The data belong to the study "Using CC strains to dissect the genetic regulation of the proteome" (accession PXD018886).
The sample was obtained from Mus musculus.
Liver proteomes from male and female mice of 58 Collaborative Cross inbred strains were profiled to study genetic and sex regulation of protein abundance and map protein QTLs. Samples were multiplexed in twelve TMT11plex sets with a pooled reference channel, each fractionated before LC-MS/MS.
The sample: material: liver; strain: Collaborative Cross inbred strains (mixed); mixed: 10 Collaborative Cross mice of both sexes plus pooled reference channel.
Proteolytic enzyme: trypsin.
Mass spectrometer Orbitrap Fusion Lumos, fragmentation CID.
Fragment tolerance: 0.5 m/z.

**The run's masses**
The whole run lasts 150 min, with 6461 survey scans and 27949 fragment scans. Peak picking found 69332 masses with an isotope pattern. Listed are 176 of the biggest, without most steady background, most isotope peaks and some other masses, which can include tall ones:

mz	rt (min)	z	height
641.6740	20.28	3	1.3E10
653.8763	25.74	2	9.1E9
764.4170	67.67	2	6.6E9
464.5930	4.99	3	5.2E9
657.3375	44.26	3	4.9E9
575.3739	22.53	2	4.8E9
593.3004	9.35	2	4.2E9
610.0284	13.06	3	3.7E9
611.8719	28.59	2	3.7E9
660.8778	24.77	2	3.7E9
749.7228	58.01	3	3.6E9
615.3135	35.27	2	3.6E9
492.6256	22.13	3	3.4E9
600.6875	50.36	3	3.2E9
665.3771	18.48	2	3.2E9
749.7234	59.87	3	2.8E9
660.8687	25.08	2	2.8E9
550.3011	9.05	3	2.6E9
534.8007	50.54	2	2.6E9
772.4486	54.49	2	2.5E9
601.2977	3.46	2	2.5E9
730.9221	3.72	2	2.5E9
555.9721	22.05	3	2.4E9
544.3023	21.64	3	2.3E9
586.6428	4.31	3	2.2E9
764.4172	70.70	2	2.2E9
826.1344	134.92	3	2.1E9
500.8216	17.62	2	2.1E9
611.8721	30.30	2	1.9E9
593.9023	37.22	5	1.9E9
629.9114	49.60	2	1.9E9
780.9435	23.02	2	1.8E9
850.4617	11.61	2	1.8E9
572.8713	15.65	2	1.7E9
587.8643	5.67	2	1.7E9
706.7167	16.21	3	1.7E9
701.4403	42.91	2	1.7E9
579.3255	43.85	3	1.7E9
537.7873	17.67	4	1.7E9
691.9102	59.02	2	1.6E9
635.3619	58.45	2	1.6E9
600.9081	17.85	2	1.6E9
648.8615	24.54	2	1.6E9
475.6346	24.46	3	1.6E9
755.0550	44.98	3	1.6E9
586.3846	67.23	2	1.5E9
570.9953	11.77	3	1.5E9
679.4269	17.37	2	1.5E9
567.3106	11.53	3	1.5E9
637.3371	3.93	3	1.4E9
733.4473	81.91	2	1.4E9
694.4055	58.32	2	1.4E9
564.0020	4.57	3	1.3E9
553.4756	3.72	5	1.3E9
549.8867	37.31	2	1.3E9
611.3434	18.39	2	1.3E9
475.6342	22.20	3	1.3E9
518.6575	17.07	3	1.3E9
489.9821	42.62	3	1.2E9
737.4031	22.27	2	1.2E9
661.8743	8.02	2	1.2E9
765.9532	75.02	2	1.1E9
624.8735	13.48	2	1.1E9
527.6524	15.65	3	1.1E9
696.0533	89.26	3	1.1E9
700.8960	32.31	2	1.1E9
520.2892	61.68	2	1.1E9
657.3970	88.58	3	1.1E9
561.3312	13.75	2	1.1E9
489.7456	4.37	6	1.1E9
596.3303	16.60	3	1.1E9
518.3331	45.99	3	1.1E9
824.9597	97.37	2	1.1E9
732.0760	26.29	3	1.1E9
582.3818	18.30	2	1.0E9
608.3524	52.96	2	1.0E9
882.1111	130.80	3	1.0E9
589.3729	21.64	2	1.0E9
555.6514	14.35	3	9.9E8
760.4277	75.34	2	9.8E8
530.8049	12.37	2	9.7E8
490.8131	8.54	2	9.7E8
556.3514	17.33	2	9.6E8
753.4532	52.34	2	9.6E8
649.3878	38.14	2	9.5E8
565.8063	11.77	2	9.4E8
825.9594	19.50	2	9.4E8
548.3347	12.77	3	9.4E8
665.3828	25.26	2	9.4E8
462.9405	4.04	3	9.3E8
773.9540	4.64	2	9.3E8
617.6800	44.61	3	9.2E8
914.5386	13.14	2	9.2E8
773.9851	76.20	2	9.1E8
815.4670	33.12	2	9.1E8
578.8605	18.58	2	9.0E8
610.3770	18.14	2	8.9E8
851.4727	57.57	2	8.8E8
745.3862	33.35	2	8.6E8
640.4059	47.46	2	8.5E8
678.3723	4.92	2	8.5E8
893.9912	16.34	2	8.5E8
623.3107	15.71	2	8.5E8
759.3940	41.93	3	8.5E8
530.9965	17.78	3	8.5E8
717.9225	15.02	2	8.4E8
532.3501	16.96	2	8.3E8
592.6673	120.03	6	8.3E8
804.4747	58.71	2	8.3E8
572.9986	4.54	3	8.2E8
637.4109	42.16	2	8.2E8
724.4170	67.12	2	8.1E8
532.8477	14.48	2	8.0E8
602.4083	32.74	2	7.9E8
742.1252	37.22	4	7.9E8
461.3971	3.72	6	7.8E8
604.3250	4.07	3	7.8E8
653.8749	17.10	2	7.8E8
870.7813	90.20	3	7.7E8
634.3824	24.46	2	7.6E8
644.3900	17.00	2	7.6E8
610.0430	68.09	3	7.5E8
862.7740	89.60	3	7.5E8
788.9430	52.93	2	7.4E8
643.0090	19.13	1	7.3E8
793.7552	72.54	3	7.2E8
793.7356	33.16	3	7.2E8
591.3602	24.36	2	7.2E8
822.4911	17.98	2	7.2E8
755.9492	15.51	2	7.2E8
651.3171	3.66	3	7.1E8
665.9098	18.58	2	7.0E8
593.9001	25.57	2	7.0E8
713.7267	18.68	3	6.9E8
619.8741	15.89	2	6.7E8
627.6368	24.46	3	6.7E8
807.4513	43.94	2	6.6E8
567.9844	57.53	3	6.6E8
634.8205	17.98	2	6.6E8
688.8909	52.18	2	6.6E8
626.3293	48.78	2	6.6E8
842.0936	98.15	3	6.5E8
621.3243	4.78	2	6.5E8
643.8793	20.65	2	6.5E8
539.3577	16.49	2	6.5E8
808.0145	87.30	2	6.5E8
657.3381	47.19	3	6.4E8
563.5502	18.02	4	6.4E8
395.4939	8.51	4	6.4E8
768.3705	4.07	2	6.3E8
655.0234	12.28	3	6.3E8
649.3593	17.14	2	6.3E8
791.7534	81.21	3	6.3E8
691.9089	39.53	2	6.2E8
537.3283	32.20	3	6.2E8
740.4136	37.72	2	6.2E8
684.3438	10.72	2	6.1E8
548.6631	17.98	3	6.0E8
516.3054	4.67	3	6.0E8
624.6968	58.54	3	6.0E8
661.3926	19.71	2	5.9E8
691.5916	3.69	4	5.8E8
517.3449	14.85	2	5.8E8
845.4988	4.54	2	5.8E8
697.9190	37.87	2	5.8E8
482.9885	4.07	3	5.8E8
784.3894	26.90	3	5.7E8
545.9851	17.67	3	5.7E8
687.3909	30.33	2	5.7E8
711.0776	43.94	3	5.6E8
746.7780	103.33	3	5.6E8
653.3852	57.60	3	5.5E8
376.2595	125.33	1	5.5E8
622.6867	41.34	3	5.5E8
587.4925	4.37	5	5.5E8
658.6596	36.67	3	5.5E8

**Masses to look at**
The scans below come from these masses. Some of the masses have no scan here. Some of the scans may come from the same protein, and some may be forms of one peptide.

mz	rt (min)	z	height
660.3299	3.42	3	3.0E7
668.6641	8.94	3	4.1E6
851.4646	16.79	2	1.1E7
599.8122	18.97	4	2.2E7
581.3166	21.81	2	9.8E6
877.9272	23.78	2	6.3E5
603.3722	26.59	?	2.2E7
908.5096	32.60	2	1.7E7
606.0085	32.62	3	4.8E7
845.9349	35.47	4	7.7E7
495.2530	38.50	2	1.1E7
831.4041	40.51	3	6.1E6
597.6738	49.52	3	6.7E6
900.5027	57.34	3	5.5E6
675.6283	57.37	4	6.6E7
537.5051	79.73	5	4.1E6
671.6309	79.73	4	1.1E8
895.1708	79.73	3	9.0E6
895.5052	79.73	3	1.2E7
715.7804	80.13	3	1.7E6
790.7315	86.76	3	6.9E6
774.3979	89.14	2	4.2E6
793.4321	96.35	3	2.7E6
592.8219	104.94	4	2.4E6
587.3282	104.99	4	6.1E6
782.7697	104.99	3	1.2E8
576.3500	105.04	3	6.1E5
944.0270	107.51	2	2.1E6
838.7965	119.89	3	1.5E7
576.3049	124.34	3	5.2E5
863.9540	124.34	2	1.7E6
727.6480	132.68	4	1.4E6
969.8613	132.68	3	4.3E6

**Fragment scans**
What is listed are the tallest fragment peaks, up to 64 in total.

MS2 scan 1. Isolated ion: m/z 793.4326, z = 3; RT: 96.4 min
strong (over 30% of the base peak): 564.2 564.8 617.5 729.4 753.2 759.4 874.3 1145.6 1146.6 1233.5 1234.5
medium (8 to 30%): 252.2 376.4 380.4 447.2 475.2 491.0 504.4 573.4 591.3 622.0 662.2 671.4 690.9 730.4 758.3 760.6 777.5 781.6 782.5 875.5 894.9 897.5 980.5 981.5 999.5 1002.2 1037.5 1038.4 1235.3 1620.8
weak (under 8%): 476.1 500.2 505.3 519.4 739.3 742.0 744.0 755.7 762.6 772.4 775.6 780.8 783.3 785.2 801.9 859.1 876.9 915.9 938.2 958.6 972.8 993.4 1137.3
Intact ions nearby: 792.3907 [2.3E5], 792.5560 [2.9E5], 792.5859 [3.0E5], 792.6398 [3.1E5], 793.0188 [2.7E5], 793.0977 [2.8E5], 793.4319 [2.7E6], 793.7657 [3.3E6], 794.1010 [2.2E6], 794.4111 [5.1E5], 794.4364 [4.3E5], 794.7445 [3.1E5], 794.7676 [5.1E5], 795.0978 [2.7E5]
Match: (+229.16)-W(+31.99)LPAPATFPVYDPASGAK(+229.16)
ID confidence: likely
Other contenders: none in contention
From: Succinate-semialdehyde dehydrogenase, mitochondrial (Aldh5a1, Q8BWF0), if the peptide is right
Fragment annotation: 617.5 -> y10++, 753.2 -> b11++, 759.4 -> y6, 1145.6 -> b8, 874.3 -> y7, 1233.5 -> y10, 1234.5 -> y10 isotope, 729.4 -> b4, 1002.2 -> b17++, 504.4 -> y3, 622.0 -> b9++, 875.5 -> y7 isotope, 380.4 -> y6++, 1037.5 -> y8, 662.2 -> y5 or b10-H2O++, 591.3 -> y4, 894.9 -> b14++, 980.5 -> b7-H2O, 690.9 -> y11++, 376.4 -> y1, 671.4 -> b10++, 897.5 -> b6, 447.2 -> y2, 1038.4 -> y8 isotope, 573.4 -> b8++ or y4-H2O, 519.4 -> y8++, 938.2 -> b15++, 744.0 -> b11-H2O++, 505.3 -> y3 isotope, 859.1 -> b13++

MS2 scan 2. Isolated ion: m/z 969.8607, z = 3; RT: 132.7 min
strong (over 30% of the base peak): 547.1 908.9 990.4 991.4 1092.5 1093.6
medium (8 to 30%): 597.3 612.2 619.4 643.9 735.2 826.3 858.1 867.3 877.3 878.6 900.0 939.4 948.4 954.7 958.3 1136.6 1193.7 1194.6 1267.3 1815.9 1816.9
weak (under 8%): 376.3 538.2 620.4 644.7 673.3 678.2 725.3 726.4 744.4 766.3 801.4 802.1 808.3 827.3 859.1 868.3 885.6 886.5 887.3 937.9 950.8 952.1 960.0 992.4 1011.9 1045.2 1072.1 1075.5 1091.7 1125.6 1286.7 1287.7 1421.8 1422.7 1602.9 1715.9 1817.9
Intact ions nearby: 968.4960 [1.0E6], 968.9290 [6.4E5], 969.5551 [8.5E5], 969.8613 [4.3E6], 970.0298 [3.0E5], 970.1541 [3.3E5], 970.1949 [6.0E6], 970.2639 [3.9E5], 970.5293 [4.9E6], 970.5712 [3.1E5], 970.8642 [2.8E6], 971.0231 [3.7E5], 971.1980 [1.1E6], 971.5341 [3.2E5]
Match: (+229.16)-SWGLGFLPQASIDLTPQTFNEK(+229.16)
ID confidence: confident
Other contenders: none in contention
From: DnaJ homolog subfamily C member 10 (Dnajc10, Q9DC23)
Fragment annotation: 908.9 -> b15++, 1092.5 -> y7, 1093.6 -> y7 isotope, 990.4 -> b7, 547.1 -> y7++, 991.4 -> b7 isotope, 735.2 -> b12-H2O++ or b12-NH3++, 858.1 -> b14++, 900.0 -> b15-H2O++ or b15-NH3++, 1193.7 -> y8, 877.3 -> b6, 1136.6 -> b19-H2O++ or b19-NH3++, 948.4 -> b16-H2O++ or b16-NH3++, 1194.6 -> y8 isotope, 867.3 -> y5, 619.4 -> y3, 643.9 -> b10++, 1815.9 -> b15, 597.3 -> y8++, 376.3 -> y1, 801.4 -> b13++, 766.3 -> y4, 673.3 -> b4, 1075.5 -> y7-NH3, 1421.8 -> y10, 868.3 -> y5 isotope, 1286.7 -> b10, 620.4 -> y3 isotope

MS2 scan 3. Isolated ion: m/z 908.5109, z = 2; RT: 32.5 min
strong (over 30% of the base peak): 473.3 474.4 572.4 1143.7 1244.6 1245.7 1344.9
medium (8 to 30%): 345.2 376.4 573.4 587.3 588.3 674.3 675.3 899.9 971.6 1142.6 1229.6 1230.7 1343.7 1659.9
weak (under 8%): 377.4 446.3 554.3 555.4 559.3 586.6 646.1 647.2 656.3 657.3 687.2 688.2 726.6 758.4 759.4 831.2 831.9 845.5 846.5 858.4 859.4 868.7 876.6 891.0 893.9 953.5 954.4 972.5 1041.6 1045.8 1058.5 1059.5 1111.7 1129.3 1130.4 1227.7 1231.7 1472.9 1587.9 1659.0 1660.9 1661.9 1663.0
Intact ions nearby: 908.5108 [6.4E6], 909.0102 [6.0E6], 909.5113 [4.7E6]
Match: (+229.16)-DEISPSLSADVPK(+229.16)
ID confidence: confident
Other contenders: none in contention
From: Ethanolamine kinase 2 (Etnk2, A7MCT6)
Fragment annotation: 473.3 -> y2, 572.4 -> y3, 1244.6 -> b10, 376.4 -> y1, 674.3 -> b4, 573.4 -> y3 isotope, 1343.7 -> b11, 587.3 -> b3, 1142.6 -> y9, 1229.6 -> y10, 588.3 -> b3 isotope, 971.6 -> b7, 345.2 -> b1, 845.5 -> y6, 656.3 -> b4-H2O, 758.4 -> y5, 377.4 -> y1 isotope, 446.3 -> a2, 858.4 -> b6, 972.5 -> b7 isotope, 554.3 -> y3-H2O, 559.3 -> a3, 657.3 -> b4-H2O isotope, 1058.5 -> b8, 687.2 -> y4, 759.4 -> y5 isotope, 859.4 -> b6 isotope, 1111.7 -> b9-H2O, 953.5 -> b7-H2O

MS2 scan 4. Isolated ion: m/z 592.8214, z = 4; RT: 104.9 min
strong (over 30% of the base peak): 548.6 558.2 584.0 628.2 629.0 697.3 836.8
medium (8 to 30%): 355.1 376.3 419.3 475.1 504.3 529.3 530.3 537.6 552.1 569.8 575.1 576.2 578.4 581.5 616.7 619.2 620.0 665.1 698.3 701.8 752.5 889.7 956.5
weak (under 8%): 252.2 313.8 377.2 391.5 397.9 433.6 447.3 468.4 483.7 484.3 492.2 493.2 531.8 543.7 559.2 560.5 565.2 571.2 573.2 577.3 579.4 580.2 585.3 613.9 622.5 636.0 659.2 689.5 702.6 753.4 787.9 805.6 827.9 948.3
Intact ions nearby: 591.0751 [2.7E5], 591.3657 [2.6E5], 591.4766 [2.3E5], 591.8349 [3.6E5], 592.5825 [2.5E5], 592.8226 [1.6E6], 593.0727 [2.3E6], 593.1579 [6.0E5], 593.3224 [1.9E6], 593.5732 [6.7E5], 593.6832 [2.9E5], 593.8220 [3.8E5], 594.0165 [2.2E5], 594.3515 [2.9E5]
Match: (+229.16)-WLPAPATFPVYDPASGAK(+229.16) with a sodium ion in place of a proton (+21.982 Da) (unlocalised)
ID confidence: probable
Other contenders: none in contention
From: Succinate-semialdehyde dehydrogenase, mitochondrial (Aldh5a1, Q8BWF0)
Fragment annotation: 628.2 -> y10++, 697.3 -> b4, 836.8 -> y14++, 529.3 -> b2, 752.5 -> y12++, 376.3 -> y1, 698.3 -> b4 isotope, 701.8 -> y11++, 889.7 -> b14++, 504.3 -> y3, 530.3 -> b2 isotope, 787.9 -> y13++, 447.3 -> y2, 377.2 -> y1 isotope

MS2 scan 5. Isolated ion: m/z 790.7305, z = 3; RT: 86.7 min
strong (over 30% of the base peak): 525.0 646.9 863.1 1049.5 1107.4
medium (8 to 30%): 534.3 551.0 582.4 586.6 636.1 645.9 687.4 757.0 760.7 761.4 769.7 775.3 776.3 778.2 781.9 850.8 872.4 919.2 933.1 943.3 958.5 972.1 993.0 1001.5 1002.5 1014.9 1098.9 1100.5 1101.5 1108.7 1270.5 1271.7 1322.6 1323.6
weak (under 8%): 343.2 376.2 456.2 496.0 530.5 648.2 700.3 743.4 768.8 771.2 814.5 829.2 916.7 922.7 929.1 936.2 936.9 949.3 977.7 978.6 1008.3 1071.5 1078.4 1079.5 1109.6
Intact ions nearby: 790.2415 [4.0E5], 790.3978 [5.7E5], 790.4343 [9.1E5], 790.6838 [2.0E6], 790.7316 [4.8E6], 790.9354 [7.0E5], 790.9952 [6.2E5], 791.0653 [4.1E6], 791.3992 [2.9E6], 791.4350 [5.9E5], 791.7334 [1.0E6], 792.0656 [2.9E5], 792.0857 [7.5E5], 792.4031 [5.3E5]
Match: (+229.16)-LLAC(+57.02)YVEEDMRDC(+57.02)VLVR
ID confidence: confident
Other contenders: none in contention
From: Ethanolamine kinase 2 (Etnk2, A7MCT6)
Fragment annotation: 525.0 -> y8++, 863.1 -> b12++, 646.9 -> y10++, 1098.9 -> b16++, 1014.9 -> y16++, 1322.6 -> b9, 760.7 -> y12++, 761.4 -> y6, 687.4 -> b4, 582.4 -> y9++, 943.3 -> b13++, 922.7 -> y14++, 1078.4 -> b7, 743.4 -> y6-H2O, 456.2 -> b2, 343.2 -> b1

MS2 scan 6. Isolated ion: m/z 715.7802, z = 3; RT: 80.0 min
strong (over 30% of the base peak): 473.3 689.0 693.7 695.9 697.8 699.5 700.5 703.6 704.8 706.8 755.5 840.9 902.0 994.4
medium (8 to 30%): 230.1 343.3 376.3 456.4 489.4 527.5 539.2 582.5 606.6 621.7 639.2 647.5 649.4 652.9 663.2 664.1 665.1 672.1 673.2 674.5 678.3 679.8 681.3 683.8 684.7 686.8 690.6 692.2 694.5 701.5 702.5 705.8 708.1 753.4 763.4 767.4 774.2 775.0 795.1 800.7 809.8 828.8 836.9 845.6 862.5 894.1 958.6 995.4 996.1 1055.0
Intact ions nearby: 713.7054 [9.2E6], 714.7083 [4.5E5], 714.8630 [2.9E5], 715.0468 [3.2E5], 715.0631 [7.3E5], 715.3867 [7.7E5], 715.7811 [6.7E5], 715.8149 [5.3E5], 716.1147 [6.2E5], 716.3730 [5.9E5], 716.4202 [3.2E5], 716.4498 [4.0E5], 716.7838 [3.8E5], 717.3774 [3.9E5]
Match: (+229.16)-IIAIDINGEK(+229.16)FPK(+229.16)
ID confidence: confident
Other contenders: none in contention
From: Alcohol dehydrogenase 4 (Class II), pi polypeptide (Adh4, Q496S1)
Fragment annotation: 695.9 -> y8++, 902.0 -> y12++, 755.5 -> b5, 473.3 -> y2, 376.3 -> y1, 845.6 -> y11++, 763.4 -> b10++, 343.3 -> b1, 489.4 -> y4++, 527.5 -> b3, 753.4 -> y9++, 456.4 -> b2, 582.5 -> y6++

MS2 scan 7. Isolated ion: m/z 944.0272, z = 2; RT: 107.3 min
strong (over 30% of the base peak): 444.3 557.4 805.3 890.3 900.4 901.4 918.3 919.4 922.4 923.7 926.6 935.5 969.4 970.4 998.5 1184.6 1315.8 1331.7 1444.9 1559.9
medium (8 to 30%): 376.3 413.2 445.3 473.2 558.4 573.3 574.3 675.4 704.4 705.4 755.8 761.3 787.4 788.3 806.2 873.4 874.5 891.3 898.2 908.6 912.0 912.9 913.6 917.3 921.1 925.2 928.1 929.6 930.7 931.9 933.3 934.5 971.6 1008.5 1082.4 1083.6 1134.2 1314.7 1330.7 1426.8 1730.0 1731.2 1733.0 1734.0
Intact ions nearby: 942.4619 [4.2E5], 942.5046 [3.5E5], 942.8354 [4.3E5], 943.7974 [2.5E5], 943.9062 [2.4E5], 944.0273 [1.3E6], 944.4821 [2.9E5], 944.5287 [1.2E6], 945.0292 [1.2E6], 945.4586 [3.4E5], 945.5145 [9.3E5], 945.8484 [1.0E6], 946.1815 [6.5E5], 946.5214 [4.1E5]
Match: (+229.16)-VDEMTIPTVDVILGR
ID confidence: probable
Other contenders: none in contention
From: Alcohol dehydrogenase 4 (Class II), pi polypeptide (Adh4, Q496S1)
Fragment annotation: 918.3 -> b6, 969.4 -> y9, 557.4 -> y5, 444.3 -> b2, 805.3 -> b5, 935.5 -> precursor-H2O++, 573.3 -> b3, 806.2 -> b5 isotope, 704.4 -> b4, 558.4 -> y5 isotope, 787.4 -> b5-H2O, 1330.7 -> b10, 445.3 -> b2 isotope, 574.3 -> b3 isotope, 788.3 -> b5-H2O isotope, 1426.8 -> y13-NH3, 1314.7 -> y12, 705.4 -> b4 isotope

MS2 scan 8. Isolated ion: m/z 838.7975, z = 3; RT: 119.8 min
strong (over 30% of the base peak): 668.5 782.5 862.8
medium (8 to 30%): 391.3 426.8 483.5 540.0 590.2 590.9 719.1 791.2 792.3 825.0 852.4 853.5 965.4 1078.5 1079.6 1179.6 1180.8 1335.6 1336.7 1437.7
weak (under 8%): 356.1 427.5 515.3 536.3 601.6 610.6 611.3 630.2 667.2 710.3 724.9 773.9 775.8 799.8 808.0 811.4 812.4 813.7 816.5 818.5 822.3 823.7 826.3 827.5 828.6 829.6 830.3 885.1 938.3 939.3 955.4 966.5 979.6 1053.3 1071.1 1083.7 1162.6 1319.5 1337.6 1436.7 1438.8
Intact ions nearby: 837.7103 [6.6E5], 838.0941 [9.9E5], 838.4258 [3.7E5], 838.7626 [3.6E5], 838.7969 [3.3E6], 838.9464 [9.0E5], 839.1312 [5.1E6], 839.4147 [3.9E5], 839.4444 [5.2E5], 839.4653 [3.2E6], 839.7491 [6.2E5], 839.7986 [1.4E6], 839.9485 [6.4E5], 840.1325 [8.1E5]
Match: (+229.16)-QPVGVAAIITPWNFPSAM(+15.99)ITR
ID confidence: probable
Other contenders: none in contention
From: Succinate-semialdehyde dehydrogenase, mitochondrial (Aldh5a1, Q8BWF0)
Fragment annotation: 862.8 -> b14++, 668.5 -> y11++, 791.2 -> y7, 590.2 -> b10++ or y5-NH3, 719.1 -> y12++, 1335.6 -> y11, 853.5 -> b14-H2O++, 391.3 -> b6++, 1078.5 -> b9, 792.3 -> y7 isotope, 1179.6 -> b10, 852.4 -> b7, 426.8 -> b7++, 1079.6 -> b9 isotope, 965.4 -> b8, 1436.7 -> y12, 938.3 -> y8, 611.3 -> b4, 939.3 -> y8 isotope, 1162.6 -> b10-NH3, 710.3 -> b5

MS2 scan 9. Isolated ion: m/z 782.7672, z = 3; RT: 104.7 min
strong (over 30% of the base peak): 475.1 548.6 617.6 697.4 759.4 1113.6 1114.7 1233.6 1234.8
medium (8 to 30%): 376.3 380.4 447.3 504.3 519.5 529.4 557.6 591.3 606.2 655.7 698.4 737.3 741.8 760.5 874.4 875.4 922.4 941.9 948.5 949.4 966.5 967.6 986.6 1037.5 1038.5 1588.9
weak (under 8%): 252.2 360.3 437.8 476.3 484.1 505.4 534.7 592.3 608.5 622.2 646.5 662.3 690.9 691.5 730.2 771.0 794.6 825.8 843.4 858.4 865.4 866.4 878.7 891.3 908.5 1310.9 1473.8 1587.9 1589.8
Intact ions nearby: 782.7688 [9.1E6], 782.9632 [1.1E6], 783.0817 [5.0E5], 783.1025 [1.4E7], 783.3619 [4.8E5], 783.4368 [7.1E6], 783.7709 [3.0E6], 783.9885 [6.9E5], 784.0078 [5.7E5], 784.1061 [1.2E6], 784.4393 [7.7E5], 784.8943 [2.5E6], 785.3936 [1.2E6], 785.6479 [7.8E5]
Relative to scan 4, this peptide measures about 21.98 Da lighter. Shared peaks include that scan's b2, b4, y1, y2 and y3. Moved by the same mass, divided by the ion's charge: scan 4's y10++ to 617.6, y11++ to 690.9, y12++ to 741.8.
Match: (+229.16)-WLPAPATFPVYDPASGAK(+229.16)
ID confidence: confident
Other contenders: none in contention
From: Succinate-semialdehyde dehydrogenase, mitochondrial (Aldh5a1, Q8BWF0)
Fragment annotation: 617.6 -> y10++, 1113.6 -> b8, 759.4 -> y6, 697.4 -> b4, 1233.6 -> y10, 737.3 -> b11++, 874.4 -> y7, 504.3 -> y3, 380.4 -> y6++, 760.5 -> y6 isotope, 376.3 -> y1, 698.4 -> b4 isotope, 655.7 -> b10++, 922.4 -> b15++, 875.4 -> y7 isotope, 1037.5 -> y8, 966.5 -> b7, 948.5 -> b7-H2O, 591.3 -> y4, 941.9 -> b16-H2O++ or b16-NH3++, 519.5 -> y8++, 447.3 -> y2, 967.6 -> b7 isotope, 557.6 -> b8++, 1038.5 -> y8 isotope, 529.4 -> b2, 741.8 -> y12++, 606.2 -> b9++, 865.4 -> b6, 843.4 -> b13++, 690.9 -> y11++, 505.4 -> y3 isotope, 1587.9 -> b12, 662.3 -> y5, 866.4 -> b6 isotope, 592.3 -> y4 isotope, 646.5 -> b10-H2O++, 437.8 -> y7++

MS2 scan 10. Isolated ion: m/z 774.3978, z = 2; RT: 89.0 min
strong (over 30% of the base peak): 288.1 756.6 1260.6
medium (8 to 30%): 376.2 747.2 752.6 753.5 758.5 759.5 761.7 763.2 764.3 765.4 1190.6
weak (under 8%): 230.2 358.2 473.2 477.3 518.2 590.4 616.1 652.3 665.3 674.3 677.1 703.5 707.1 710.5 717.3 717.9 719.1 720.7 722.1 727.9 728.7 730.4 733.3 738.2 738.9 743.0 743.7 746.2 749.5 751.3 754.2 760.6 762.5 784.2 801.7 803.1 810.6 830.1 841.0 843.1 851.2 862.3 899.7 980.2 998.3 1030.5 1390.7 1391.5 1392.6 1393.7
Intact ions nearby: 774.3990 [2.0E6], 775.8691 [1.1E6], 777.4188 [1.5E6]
Match: (+229.16)-QC(+57.02)FVSFFDLR
ID confidence: confident
Other contenders: none in contention
From: Eukaryotic translation initiation factor 3 subunit I (Eif3i, Q9QZD9)
Fragment annotation: 1260.6 -> b8, 288.1 -> y2, 765.4 -> precursor-H2O++, 764.3 -> b4, 1190.6 -> y9, 665.3 -> b3, 1030.5 -> y8, 358.2 -> b1, 518.2 -> b2

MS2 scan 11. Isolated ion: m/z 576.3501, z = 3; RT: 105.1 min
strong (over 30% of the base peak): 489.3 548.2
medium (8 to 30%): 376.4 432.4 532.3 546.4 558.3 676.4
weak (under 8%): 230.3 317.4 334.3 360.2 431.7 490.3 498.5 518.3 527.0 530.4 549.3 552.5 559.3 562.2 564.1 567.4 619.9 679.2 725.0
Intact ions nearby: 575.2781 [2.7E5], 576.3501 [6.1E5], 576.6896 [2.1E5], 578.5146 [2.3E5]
Match: (+229.16)-APLIEELGDALK(+229.16)
ID confidence: probable
Other contenders: none in contention
From: Protein SHQ1 homolog (Shq1, Q7TMX5)
Fragment annotation: 489.3 -> y2, 376.4 -> y1, 676.4 -> b11++, 619.9 -> b10++, 490.3 -> y2 isotope

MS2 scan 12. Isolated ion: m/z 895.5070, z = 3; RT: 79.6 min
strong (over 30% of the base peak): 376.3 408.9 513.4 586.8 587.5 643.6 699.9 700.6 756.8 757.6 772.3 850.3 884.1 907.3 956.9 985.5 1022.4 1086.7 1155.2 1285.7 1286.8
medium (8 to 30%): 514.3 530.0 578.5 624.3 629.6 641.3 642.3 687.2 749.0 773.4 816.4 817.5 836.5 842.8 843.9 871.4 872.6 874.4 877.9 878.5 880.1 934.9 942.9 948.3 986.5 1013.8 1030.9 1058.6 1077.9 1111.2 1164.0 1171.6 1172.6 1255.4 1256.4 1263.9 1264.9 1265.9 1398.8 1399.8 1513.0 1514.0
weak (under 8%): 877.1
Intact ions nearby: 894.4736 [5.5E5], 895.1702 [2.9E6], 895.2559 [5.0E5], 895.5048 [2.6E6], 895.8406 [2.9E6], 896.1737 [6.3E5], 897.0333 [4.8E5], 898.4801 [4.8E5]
Match: (+229.16)-K(+229.16)NDIENILN(+0.98)WNVMQHK(+229.16)
ID confidence: likely
Other contenders: (+229.16)-K(+229.16)NDIEN(+0.98)ILNWNVMQHK(+229.16), unlikely
From: Cytoplasmic aconitate hydratase (Aco1, P28271)
Fragment annotation, taking the likeliest candidate: 956.9 -> b12++, 643.6 -> b7++ or y8++, 907.3 -> b11++, 757.6 -> b9++, 772.3 -> y4, 756.8 -> y10++, 586.8 -> b6++ or y7++, 850.3 -> b10++, 1086.7 -> b14++, 699.9 -> b8++, 700.6 -> y9++, 513.4 -> y2, 587.5 -> b1, 408.9 -> b3++, 1155.2 -> b15++, 376.3 -> y1, 1286.8 -> y8, 985.5 -> y6, 1022.4 -> b13++, 1285.7 -> b7, 773.4 -> y4 isotope, 1399.8 -> y9, 1172.6 -> b6, 871.4 -> y5, 986.5 -> y6 isotope, 816.4 -> b3, 1398.8 -> b8, 641.3 -> y3, 530.0 -> b5++, 934.9 -> y13++, 624.3 -> y3-NH3, 1171.6 -> y7, 514.3 -> y2 isotope, 817.5 -> b3 isotope, 878.5 -> y12++, 1513.0 -> y10, 1058.6 -> b5, 642.3 -> y3 isotope

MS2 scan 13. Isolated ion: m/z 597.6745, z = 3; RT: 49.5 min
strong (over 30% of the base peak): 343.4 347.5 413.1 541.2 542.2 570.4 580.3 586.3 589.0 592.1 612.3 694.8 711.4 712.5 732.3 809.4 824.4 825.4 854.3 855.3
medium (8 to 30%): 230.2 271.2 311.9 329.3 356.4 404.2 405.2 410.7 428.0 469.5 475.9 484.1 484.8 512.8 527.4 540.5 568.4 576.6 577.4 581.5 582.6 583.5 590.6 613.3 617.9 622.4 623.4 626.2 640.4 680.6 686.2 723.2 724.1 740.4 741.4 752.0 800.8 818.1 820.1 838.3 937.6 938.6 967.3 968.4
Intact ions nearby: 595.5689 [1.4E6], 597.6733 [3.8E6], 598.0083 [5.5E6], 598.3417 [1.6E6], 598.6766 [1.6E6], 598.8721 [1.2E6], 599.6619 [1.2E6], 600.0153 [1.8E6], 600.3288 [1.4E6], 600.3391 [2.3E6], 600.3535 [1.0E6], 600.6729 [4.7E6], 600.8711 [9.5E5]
Match: (+229.16)-VPLTALLNQAHNDR
ID confidence: confident
Other contenders: none in contention
From: TRIO and F-actin-binding protein (Triobp, Q99KW3)
Fragment annotation: 809.4 -> b13++, 711.4 -> b5, 541.2 -> y4, 824.4 -> b6, 854.3 -> y7, 612.3 -> y5, 732.3 -> y13++, 542.2 -> y4 isotope, 694.8 -> b11++, 590.6 -> b9++, 404.2 -> y3, 576.6 -> y10++, 740.4 -> y6, 329.3 -> b1, 428.0 -> y7++, 622.4 -> b4-H2O, 469.5 -> b7++, 613.3 -> y5 isotope, 484.1 -> y8++, 967.3 -> y8, 271.2 -> y4++, 937.6 -> b7, 640.4 -> b4, 405.2 -> y3 isotope, 623.4 -> b4-H2O isotope

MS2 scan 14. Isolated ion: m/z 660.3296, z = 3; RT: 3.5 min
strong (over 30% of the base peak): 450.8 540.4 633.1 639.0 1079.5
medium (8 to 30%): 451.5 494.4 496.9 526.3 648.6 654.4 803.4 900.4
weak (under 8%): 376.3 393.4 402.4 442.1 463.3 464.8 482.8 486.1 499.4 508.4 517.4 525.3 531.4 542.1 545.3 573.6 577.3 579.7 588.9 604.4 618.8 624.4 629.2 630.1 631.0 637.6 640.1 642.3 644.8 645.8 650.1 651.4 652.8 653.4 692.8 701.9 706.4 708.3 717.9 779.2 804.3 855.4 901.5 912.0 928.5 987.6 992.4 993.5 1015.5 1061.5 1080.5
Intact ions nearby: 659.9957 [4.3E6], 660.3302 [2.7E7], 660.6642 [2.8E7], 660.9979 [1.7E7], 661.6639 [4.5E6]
Match: (+229.16)-WEYM(+15.99)HSPPENSK(+229.16)
ID confidence: confident
Other contenders: none in contention
From: Oxygen-dependent coproporphyrinogen-III oxidase, mitochondrial (Cpox, P36552)
Fragment annotation: 450.8 -> y6++, 540.4 -> b6++, 1079.5 -> b6, 900.4 -> y6, 654.4 -> precursor-H2O+++, 803.4 -> y5, 494.4 -> y7++, 496.9 -> b5++, 1080.5 -> b6 isotope, 992.4 -> b5, 402.4 -> y5++, 855.4 -> b4, 577.3 -> y3, 901.5 -> y6 isotope, 588.9 -> b7++, 376.3 -> y1, 987.6 -> y7, 804.3 -> y5 isotope, 463.3 -> y2, 692.8 -> b9-H2O++, 706.4 -> y4, 717.9 -> y10++, 708.3 -> b3, 993.5 -> b5 isotope

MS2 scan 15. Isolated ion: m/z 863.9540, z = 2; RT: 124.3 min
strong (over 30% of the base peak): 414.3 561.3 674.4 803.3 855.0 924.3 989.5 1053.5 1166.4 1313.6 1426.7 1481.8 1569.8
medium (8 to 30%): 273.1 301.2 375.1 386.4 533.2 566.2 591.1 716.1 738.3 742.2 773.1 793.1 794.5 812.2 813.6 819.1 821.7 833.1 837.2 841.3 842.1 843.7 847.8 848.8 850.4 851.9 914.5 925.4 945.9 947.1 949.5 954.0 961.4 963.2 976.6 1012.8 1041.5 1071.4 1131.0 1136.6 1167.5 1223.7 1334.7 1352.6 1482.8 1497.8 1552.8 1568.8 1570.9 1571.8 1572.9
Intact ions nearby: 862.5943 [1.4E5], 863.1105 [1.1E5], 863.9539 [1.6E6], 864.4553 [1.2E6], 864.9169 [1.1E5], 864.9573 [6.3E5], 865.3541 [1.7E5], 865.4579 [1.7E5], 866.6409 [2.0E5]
Match: (+229.16)-ALFLEWFSEEAR
ID confidence: confident
Other contenders: none in contention
From: Succinate-semialdehyde dehydrogenase, mitochondrial (Aldh5a1, Q8BWF0)
Fragment annotation: 803.3 -> b5, 924.3 -> y7, 855.0 -> precursor-H2O++, 1481.8 -> b10, 1313.6 -> y10, 1053.5 -> y8, 561.3 -> b3, 1426.7 -> y11, 989.5 -> b6, 1166.4 -> y9, 674.4 -> b4, 414.3 -> b2, 1136.6 -> b7, 1552.8 -> b11, 301.2 -> b1, 1352.6 -> b9, 591.1 -> y5, 1167.5 -> y9 isotope, 738.3 -> y6, 386.4 -> a2, 375.1 -> y3, 273.1 -> a1, 1482.8 -> b10 isotope, 1223.7 -> b8, 1334.7 -> b9-H2O, 533.2 -> a3, 925.4 -> y7 isotope

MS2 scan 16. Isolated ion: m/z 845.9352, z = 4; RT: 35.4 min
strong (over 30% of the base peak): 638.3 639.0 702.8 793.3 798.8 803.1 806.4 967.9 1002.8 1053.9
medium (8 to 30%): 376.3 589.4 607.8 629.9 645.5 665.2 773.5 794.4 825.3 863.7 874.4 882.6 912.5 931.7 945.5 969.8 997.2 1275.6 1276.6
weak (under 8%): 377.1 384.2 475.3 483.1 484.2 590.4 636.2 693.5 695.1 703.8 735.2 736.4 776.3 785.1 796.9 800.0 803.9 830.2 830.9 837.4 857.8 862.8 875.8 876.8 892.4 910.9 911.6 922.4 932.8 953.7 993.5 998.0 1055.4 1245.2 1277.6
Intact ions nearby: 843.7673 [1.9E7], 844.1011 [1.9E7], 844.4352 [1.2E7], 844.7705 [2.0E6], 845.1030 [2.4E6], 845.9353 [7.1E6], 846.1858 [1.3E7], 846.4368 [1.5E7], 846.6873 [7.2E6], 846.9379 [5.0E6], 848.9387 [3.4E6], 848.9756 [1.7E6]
Match: RVSMELGGLAPFIVFDSANVDQAVAGAMASK(+229.16)
ID confidence: likely
Other contenders: none in contention
From: Succinate-semialdehyde dehydrogenase, mitochondrial (Aldh5a1, Q8BWF0), if the peptide is right
Fragment annotation: 1002.8 -> b19++, 793.3 -> y6, 665.2 -> y4, 794.4 -> y6 isotope, 945.5 -> y8-H2O, 376.3 -> y1, 773.5 -> b7, 825.3 -> y15++, 882.6 -> y16++, 629.9 -> b12++, 830.2 -> b8, 776.3 -> y6-NH3

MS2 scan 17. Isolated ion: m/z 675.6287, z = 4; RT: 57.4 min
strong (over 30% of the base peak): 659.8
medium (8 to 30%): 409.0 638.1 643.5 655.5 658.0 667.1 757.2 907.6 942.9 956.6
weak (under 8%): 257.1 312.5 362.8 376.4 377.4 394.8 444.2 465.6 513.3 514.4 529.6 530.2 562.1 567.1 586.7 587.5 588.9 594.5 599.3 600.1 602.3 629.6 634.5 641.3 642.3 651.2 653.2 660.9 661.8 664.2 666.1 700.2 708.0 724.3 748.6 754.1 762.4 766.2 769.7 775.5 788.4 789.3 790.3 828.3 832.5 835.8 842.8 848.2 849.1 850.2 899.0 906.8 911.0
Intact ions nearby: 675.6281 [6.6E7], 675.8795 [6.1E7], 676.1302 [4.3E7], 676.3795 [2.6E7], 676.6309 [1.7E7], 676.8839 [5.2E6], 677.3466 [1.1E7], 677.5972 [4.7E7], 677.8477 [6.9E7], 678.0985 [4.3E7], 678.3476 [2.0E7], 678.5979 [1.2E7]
Match: (+229.16)-K(+229.16)NDIENILNWNVM(+15.99)QHK(+229.16)
ID confidence: confident
Other contenders: none in contention
From: Cytoplasmic aconitate hydratase (Aco1, P28271)
Fragment annotation: 757.2 -> b9++, 643.5 -> b7++, 409.0 -> b3++, 667.1 -> y14+++, 956.6 -> b12++, 942.9 -> y13++, 513.3 -> y2, 376.4 -> y1, 850.2 -> b10++, 708.0 -> y9++, 586.7 -> b6++, 641.3 -> y3, 651.2 -> y8++, 394.8 -> y4++, 377.4 -> y1 isotope, 514.4 -> y2 isotope

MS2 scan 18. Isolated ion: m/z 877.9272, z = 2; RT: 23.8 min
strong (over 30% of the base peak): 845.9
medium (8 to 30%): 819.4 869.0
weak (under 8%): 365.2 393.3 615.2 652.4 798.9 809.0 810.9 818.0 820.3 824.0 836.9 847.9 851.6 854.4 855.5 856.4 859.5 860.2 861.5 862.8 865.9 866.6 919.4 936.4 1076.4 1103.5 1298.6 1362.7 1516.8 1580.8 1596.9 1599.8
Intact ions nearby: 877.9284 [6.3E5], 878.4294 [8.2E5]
Match: (+229.16)-YPTIDQELM(+15.99)EDR
ID confidence: probable
Other contenders: none in contention
From: Alcohol dehydrogenase 4 (Class II), pi polypeptide (Adh4, Q496S1)
Fragment annotation: 819.4 -> b5, 869.0 -> precursor-H2O++, 1362.7 -> y11, 393.3 -> b1, 936.4 -> y7, 1076.4 -> b7, 1580.8 -> b11, 820.3 -> b5 isotope

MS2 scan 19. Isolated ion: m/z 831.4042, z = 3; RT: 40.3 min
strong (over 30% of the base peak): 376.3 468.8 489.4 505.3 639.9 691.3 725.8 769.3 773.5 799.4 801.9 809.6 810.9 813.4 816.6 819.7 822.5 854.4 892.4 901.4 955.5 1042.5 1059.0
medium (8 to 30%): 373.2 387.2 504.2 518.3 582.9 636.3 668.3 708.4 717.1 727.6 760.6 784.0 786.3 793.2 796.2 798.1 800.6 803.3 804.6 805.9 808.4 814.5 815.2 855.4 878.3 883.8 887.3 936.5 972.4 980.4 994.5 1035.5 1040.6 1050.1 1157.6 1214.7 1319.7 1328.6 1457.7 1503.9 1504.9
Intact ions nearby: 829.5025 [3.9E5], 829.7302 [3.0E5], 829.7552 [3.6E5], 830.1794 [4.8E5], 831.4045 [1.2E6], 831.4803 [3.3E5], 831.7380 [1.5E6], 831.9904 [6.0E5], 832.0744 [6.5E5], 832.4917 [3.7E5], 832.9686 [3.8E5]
Match: (+229.16)-C(+57.02)VFHYVENGDSTYWEK(+229.16)
ID confidence: confident
Other contenders: none in contention
From: Complement factor H-related 2 (Cfhr2, Q4LDF6)
Fragment annotation: 691.3 -> y3, 819.7 -> b12++, 810.9 -> b12-H2O++, 725.8 -> b10++, 892.4 -> b13-H2O++, 854.4 -> y4, 773.5 -> b4, 505.3 -> y2, 468.8 -> b5++, 376.3 -> y1, 901.4 -> b13++, 489.4 -> b2, 639.9 -> b8++, 1059.0 -> b15++, 1042.5 -> y6, 769.3 -> b11++, 955.5 -> y5, 582.9 -> b7++, 518.3 -> b6++, 994.5 -> b14++, 760.6 -> b11-H2O++, 387.2 -> b4++, 668.3 -> b9++, 636.3 -> b3, 936.5 -> b5, 1035.5 -> b6, 1457.7 -> y10, 855.4 -> y4 isotope, 1328.6 -> y9, 1157.6 -> y7, 1050.1 -> b15-H2O++

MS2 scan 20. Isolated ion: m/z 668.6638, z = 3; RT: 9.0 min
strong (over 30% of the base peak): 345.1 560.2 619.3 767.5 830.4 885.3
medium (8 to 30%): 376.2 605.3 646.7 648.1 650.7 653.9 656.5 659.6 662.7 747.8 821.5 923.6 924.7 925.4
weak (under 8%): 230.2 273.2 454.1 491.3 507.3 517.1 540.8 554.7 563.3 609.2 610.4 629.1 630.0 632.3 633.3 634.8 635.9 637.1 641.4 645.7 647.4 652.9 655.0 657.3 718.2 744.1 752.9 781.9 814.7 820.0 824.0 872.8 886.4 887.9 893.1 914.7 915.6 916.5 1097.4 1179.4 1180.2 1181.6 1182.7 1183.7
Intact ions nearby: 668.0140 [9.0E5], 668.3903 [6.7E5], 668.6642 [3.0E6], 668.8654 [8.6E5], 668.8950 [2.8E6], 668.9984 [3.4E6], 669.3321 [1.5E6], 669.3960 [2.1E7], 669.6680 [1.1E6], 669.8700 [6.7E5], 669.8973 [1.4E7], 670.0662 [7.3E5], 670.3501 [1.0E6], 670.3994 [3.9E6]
Match: (+229.16)-DPSQIDSNEPYMK(+229.16) and a sodium ion in place of a proton (+21.982 Da), position not fixed by the fragments
ID confidence: probable
Other contenders: none in contention
From: Eukaryotic translation initiation factor 3 subunit I (Eif3i, Q9QZD9)
Fragment annotation: 830.4 -> y12++, 560.2 -> y7++, 885.3 -> b6, 345.1 -> b1, 619.3 -> b9++, 767.5 -> y4, 662.7 -> precursor-H2O+++, 821.5 -> y12-H2O++, 376.2 -> y1, 886.4 -> b6 isotope, 781.9 -> y11++, 507.3 -> y2

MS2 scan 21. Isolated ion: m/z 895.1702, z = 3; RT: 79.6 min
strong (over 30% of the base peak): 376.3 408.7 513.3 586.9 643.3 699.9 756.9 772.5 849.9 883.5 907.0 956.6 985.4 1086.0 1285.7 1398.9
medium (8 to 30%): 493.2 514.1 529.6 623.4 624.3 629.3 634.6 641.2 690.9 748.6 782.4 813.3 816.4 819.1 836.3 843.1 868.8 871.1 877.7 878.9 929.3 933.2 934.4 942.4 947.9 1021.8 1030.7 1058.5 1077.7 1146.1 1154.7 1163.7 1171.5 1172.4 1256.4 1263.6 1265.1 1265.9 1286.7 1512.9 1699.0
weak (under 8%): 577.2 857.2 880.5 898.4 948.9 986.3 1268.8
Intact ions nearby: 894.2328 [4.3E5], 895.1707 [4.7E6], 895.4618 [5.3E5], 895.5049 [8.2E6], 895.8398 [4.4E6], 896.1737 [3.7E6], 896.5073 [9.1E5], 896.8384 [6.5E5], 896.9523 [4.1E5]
Relative to scan 17, the neutral mass is about 16.00 Da lighter. Shared peaks include that scan's b3++, b6++, b10++, b12++, y1, y2 and y3.
Match: (+229.16)-K(+229.16)NDIENILNWNVMQHK(+229.16)
ID confidence: confident
Other contenders: none in contention
From: Cytoplasmic aconitate hydratase (Aco1, P28271)
Fragment annotation: 956.6 -> b12++, 586.9 -> b6++, 772.5 -> y4, 643.3 -> y8++ or b7++, 699.9 -> y9++ or b8++, 849.9 -> b10++, 907.0 -> b11++, 513.3 -> y2, 408.7 -> b3++, 1285.7 -> y8 or b7, 985.4 -> y6, 1398.9 -> b8 or y9, 376.3 -> y1, 1086.0 -> b14++, 1171.5 -> y7, 816.4 -> b3, 1172.4 -> y7 isotope, 624.3 -> y3-NH3, 934.4 -> y13++, 641.2 -> y3, 1030.7 -> a5, 1058.5 -> b5, 1146.1 -> b15-NH3++ or b15-H2O++, 1512.9 -> b9, 493.2 -> y6++, 514.1 -> y2 isotope, 813.3 -> y11++, 1699.0 -> b10, 623.4 -> y3-H2O or y13+++, 690.9 -> b8-H2O++ or y9-H2O++, 986.3 -> y6 isotope

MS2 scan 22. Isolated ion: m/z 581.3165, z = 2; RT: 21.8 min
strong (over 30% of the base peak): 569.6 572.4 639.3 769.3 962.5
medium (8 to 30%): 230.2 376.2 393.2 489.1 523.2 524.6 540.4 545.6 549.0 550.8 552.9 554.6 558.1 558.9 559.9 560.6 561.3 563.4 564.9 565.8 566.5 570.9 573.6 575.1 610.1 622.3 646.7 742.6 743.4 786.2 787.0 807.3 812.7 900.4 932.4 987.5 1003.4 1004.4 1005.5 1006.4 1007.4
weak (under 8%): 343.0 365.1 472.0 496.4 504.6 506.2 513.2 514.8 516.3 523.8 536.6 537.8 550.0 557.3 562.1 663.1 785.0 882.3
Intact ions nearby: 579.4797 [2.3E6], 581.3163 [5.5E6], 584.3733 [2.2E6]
Match: (+229.16)-YFVFNSR
ID confidence: confident
Other contenders: none in contention
From: Sodium-coupled neutral amino acid transporter 4 (Slc38a4, Q8R1S9)
Fragment annotation: 572.4 -> precursor-H2O++, 639.3 -> b3, 769.3 -> y6, 786.2 -> b4, 540.4 -> b2, 393.2 -> b1, 622.3 -> y5, 900.4 -> b5, 376.2 -> y3, 987.5 -> b6, 523.2 -> y4, 365.1 -> a1, 882.3 -> b5-H2O, 506.2 -> y4-NH3

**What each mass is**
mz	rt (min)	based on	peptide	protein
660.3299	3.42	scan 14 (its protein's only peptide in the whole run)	(+229.16)-WEYM(+15.99)HSPPENSK(+229.16)	Cpox (rests on one peptide)
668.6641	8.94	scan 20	(+229.16)-DPSQIDSNEPYMK(+229.16) plus a sodium ion in place of a proton (+21.982 Da), site not determined	Eif3i
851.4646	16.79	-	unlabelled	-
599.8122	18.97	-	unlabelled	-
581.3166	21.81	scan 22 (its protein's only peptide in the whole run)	(+229.16)-YFVFNSR	Slc38a4 (rests on one peptide)
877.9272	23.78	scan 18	(+229.16)-YPTIDQELM(+15.99)EDR	Adh4
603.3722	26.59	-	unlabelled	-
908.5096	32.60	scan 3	(+229.16)-DEISPSLSADVPK(+229.16)	Etnk2
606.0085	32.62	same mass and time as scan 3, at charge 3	(+229.16)-DEISPSLSADVPK(+229.16)	Etnk2
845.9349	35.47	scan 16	RVSMELGGLAPFIVFDSANVDQAVAGAMASK(+229.16) (uncertain)	Aldh5a1, if the peptide is right
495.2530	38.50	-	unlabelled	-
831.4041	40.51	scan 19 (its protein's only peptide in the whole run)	(+229.16)-C(+57.02)VFHYVENGDSTYWEK(+229.16)	Cfhr2 (rests on one peptide)
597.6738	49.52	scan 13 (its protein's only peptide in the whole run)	(+229.16)-VPLTALLNQAHNDR	Triobp (rests on one peptide)
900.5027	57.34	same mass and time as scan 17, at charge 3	(+229.16)-K(+229.16)NDIENILNWNVM(+15.99)QHK(+229.16)	Aco1
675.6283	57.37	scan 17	(+229.16)-K(+229.16)NDIENILNWNVM(+15.99)QHK(+229.16)	Aco1
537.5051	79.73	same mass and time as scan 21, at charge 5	(+229.16)-K(+229.16)NDIENILNWNVMQHK(+229.16)	Aco1
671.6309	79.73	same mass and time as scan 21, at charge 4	(+229.16)-K(+229.16)NDIENILNWNVMQHK(+229.16)	Aco1
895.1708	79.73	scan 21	(+229.16)-K(+229.16)NDIENILNWNVMQHK(+229.16)	Aco1
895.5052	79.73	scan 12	(+229.16)-K(+229.16)NDIENILN(+0.98)WNVMQHK(+229.16) (uncertain)	Aco1
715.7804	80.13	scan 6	(+229.16)-IIAIDINGEK(+229.16)FPK(+229.16)	Adh4
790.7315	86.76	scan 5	(+229.16)-LLAC(+57.02)YVEEDMRDC(+57.02)VLVR	Etnk2
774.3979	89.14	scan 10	(+229.16)-QC(+57.02)FVSFFDLR	Eif3i
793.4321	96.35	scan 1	(+229.16)-W(+31.99)LPAPATFPVYDPASGAK(+229.16) (uncertain)	Aldh5a1, if the peptide is right
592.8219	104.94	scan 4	(+229.16)-WLPAPATFPVYDPASGAK(+229.16) with a sodium ion in place of a proton (+21.982 Da); the site is not settled	Aldh5a1
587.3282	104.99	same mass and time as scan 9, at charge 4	(+229.16)-WLPAPATFPVYDPASGAK(+229.16)	Aldh5a1
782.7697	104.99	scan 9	(+229.16)-WLPAPATFPVYDPASGAK(+229.16)	Aldh5a1
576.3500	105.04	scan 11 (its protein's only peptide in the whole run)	(+229.16)-APLIEELGDALK(+229.16)	Shq1 (rests on one peptide)
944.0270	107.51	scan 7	(+229.16)-VDEMTIPTVDVILGR	Adh4
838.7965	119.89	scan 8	(+229.16)-QPVGVAAIITPWNFPSAM(+15.99)ITR	Aldh5a1
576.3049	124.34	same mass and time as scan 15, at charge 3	(+229.16)-ALFLEWFSEEAR	Aldh5a1
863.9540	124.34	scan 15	(+229.16)-ALFLEWFSEEAR	Aldh5a1
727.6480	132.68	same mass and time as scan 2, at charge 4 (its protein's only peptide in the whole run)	(+229.16)-SWGLGFLPQASIDLTPQTFNEK(+229.16)	Dnajc10 (rests on one peptide)
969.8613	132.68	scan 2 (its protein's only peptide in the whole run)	(+229.16)-SWGLGFLPQASIDLTPQTFNEK(+229.16)	Dnajc10 (rests on one peptide)

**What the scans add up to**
- Scans 3 and 5: 2 peptides of Ethanolamine kinase 2 (Etnk2, A7MCT6). These scans cover residues 95-111 and 208-220 of its 385 residues.
- Scans 4, 8, 9 and 15: 3 peptides of Succinate-semialdehyde dehydrogenase, mitochondrial (Aldh5a1, Q8BWF0). These scans cover residues 57-74, 149-160 and 181-201 of its 523 residues. Scans 1 and 16 may belong here too.
- Scans 6, 7 and 18: 3 peptides of Alcohol dehydrogenase 4 (Class II), pi polypeptide (Adh4, Q496S1). These scans cover residues 120-131, 224-236 and 301-315 of its 377 residues.
- Scans 10 and 20: 2 peptides of Eukaryotic translation initiation factor 3 subunit I (Eif3i, Q9QZD9). These scans cover residues 119-141 of its 325 residues.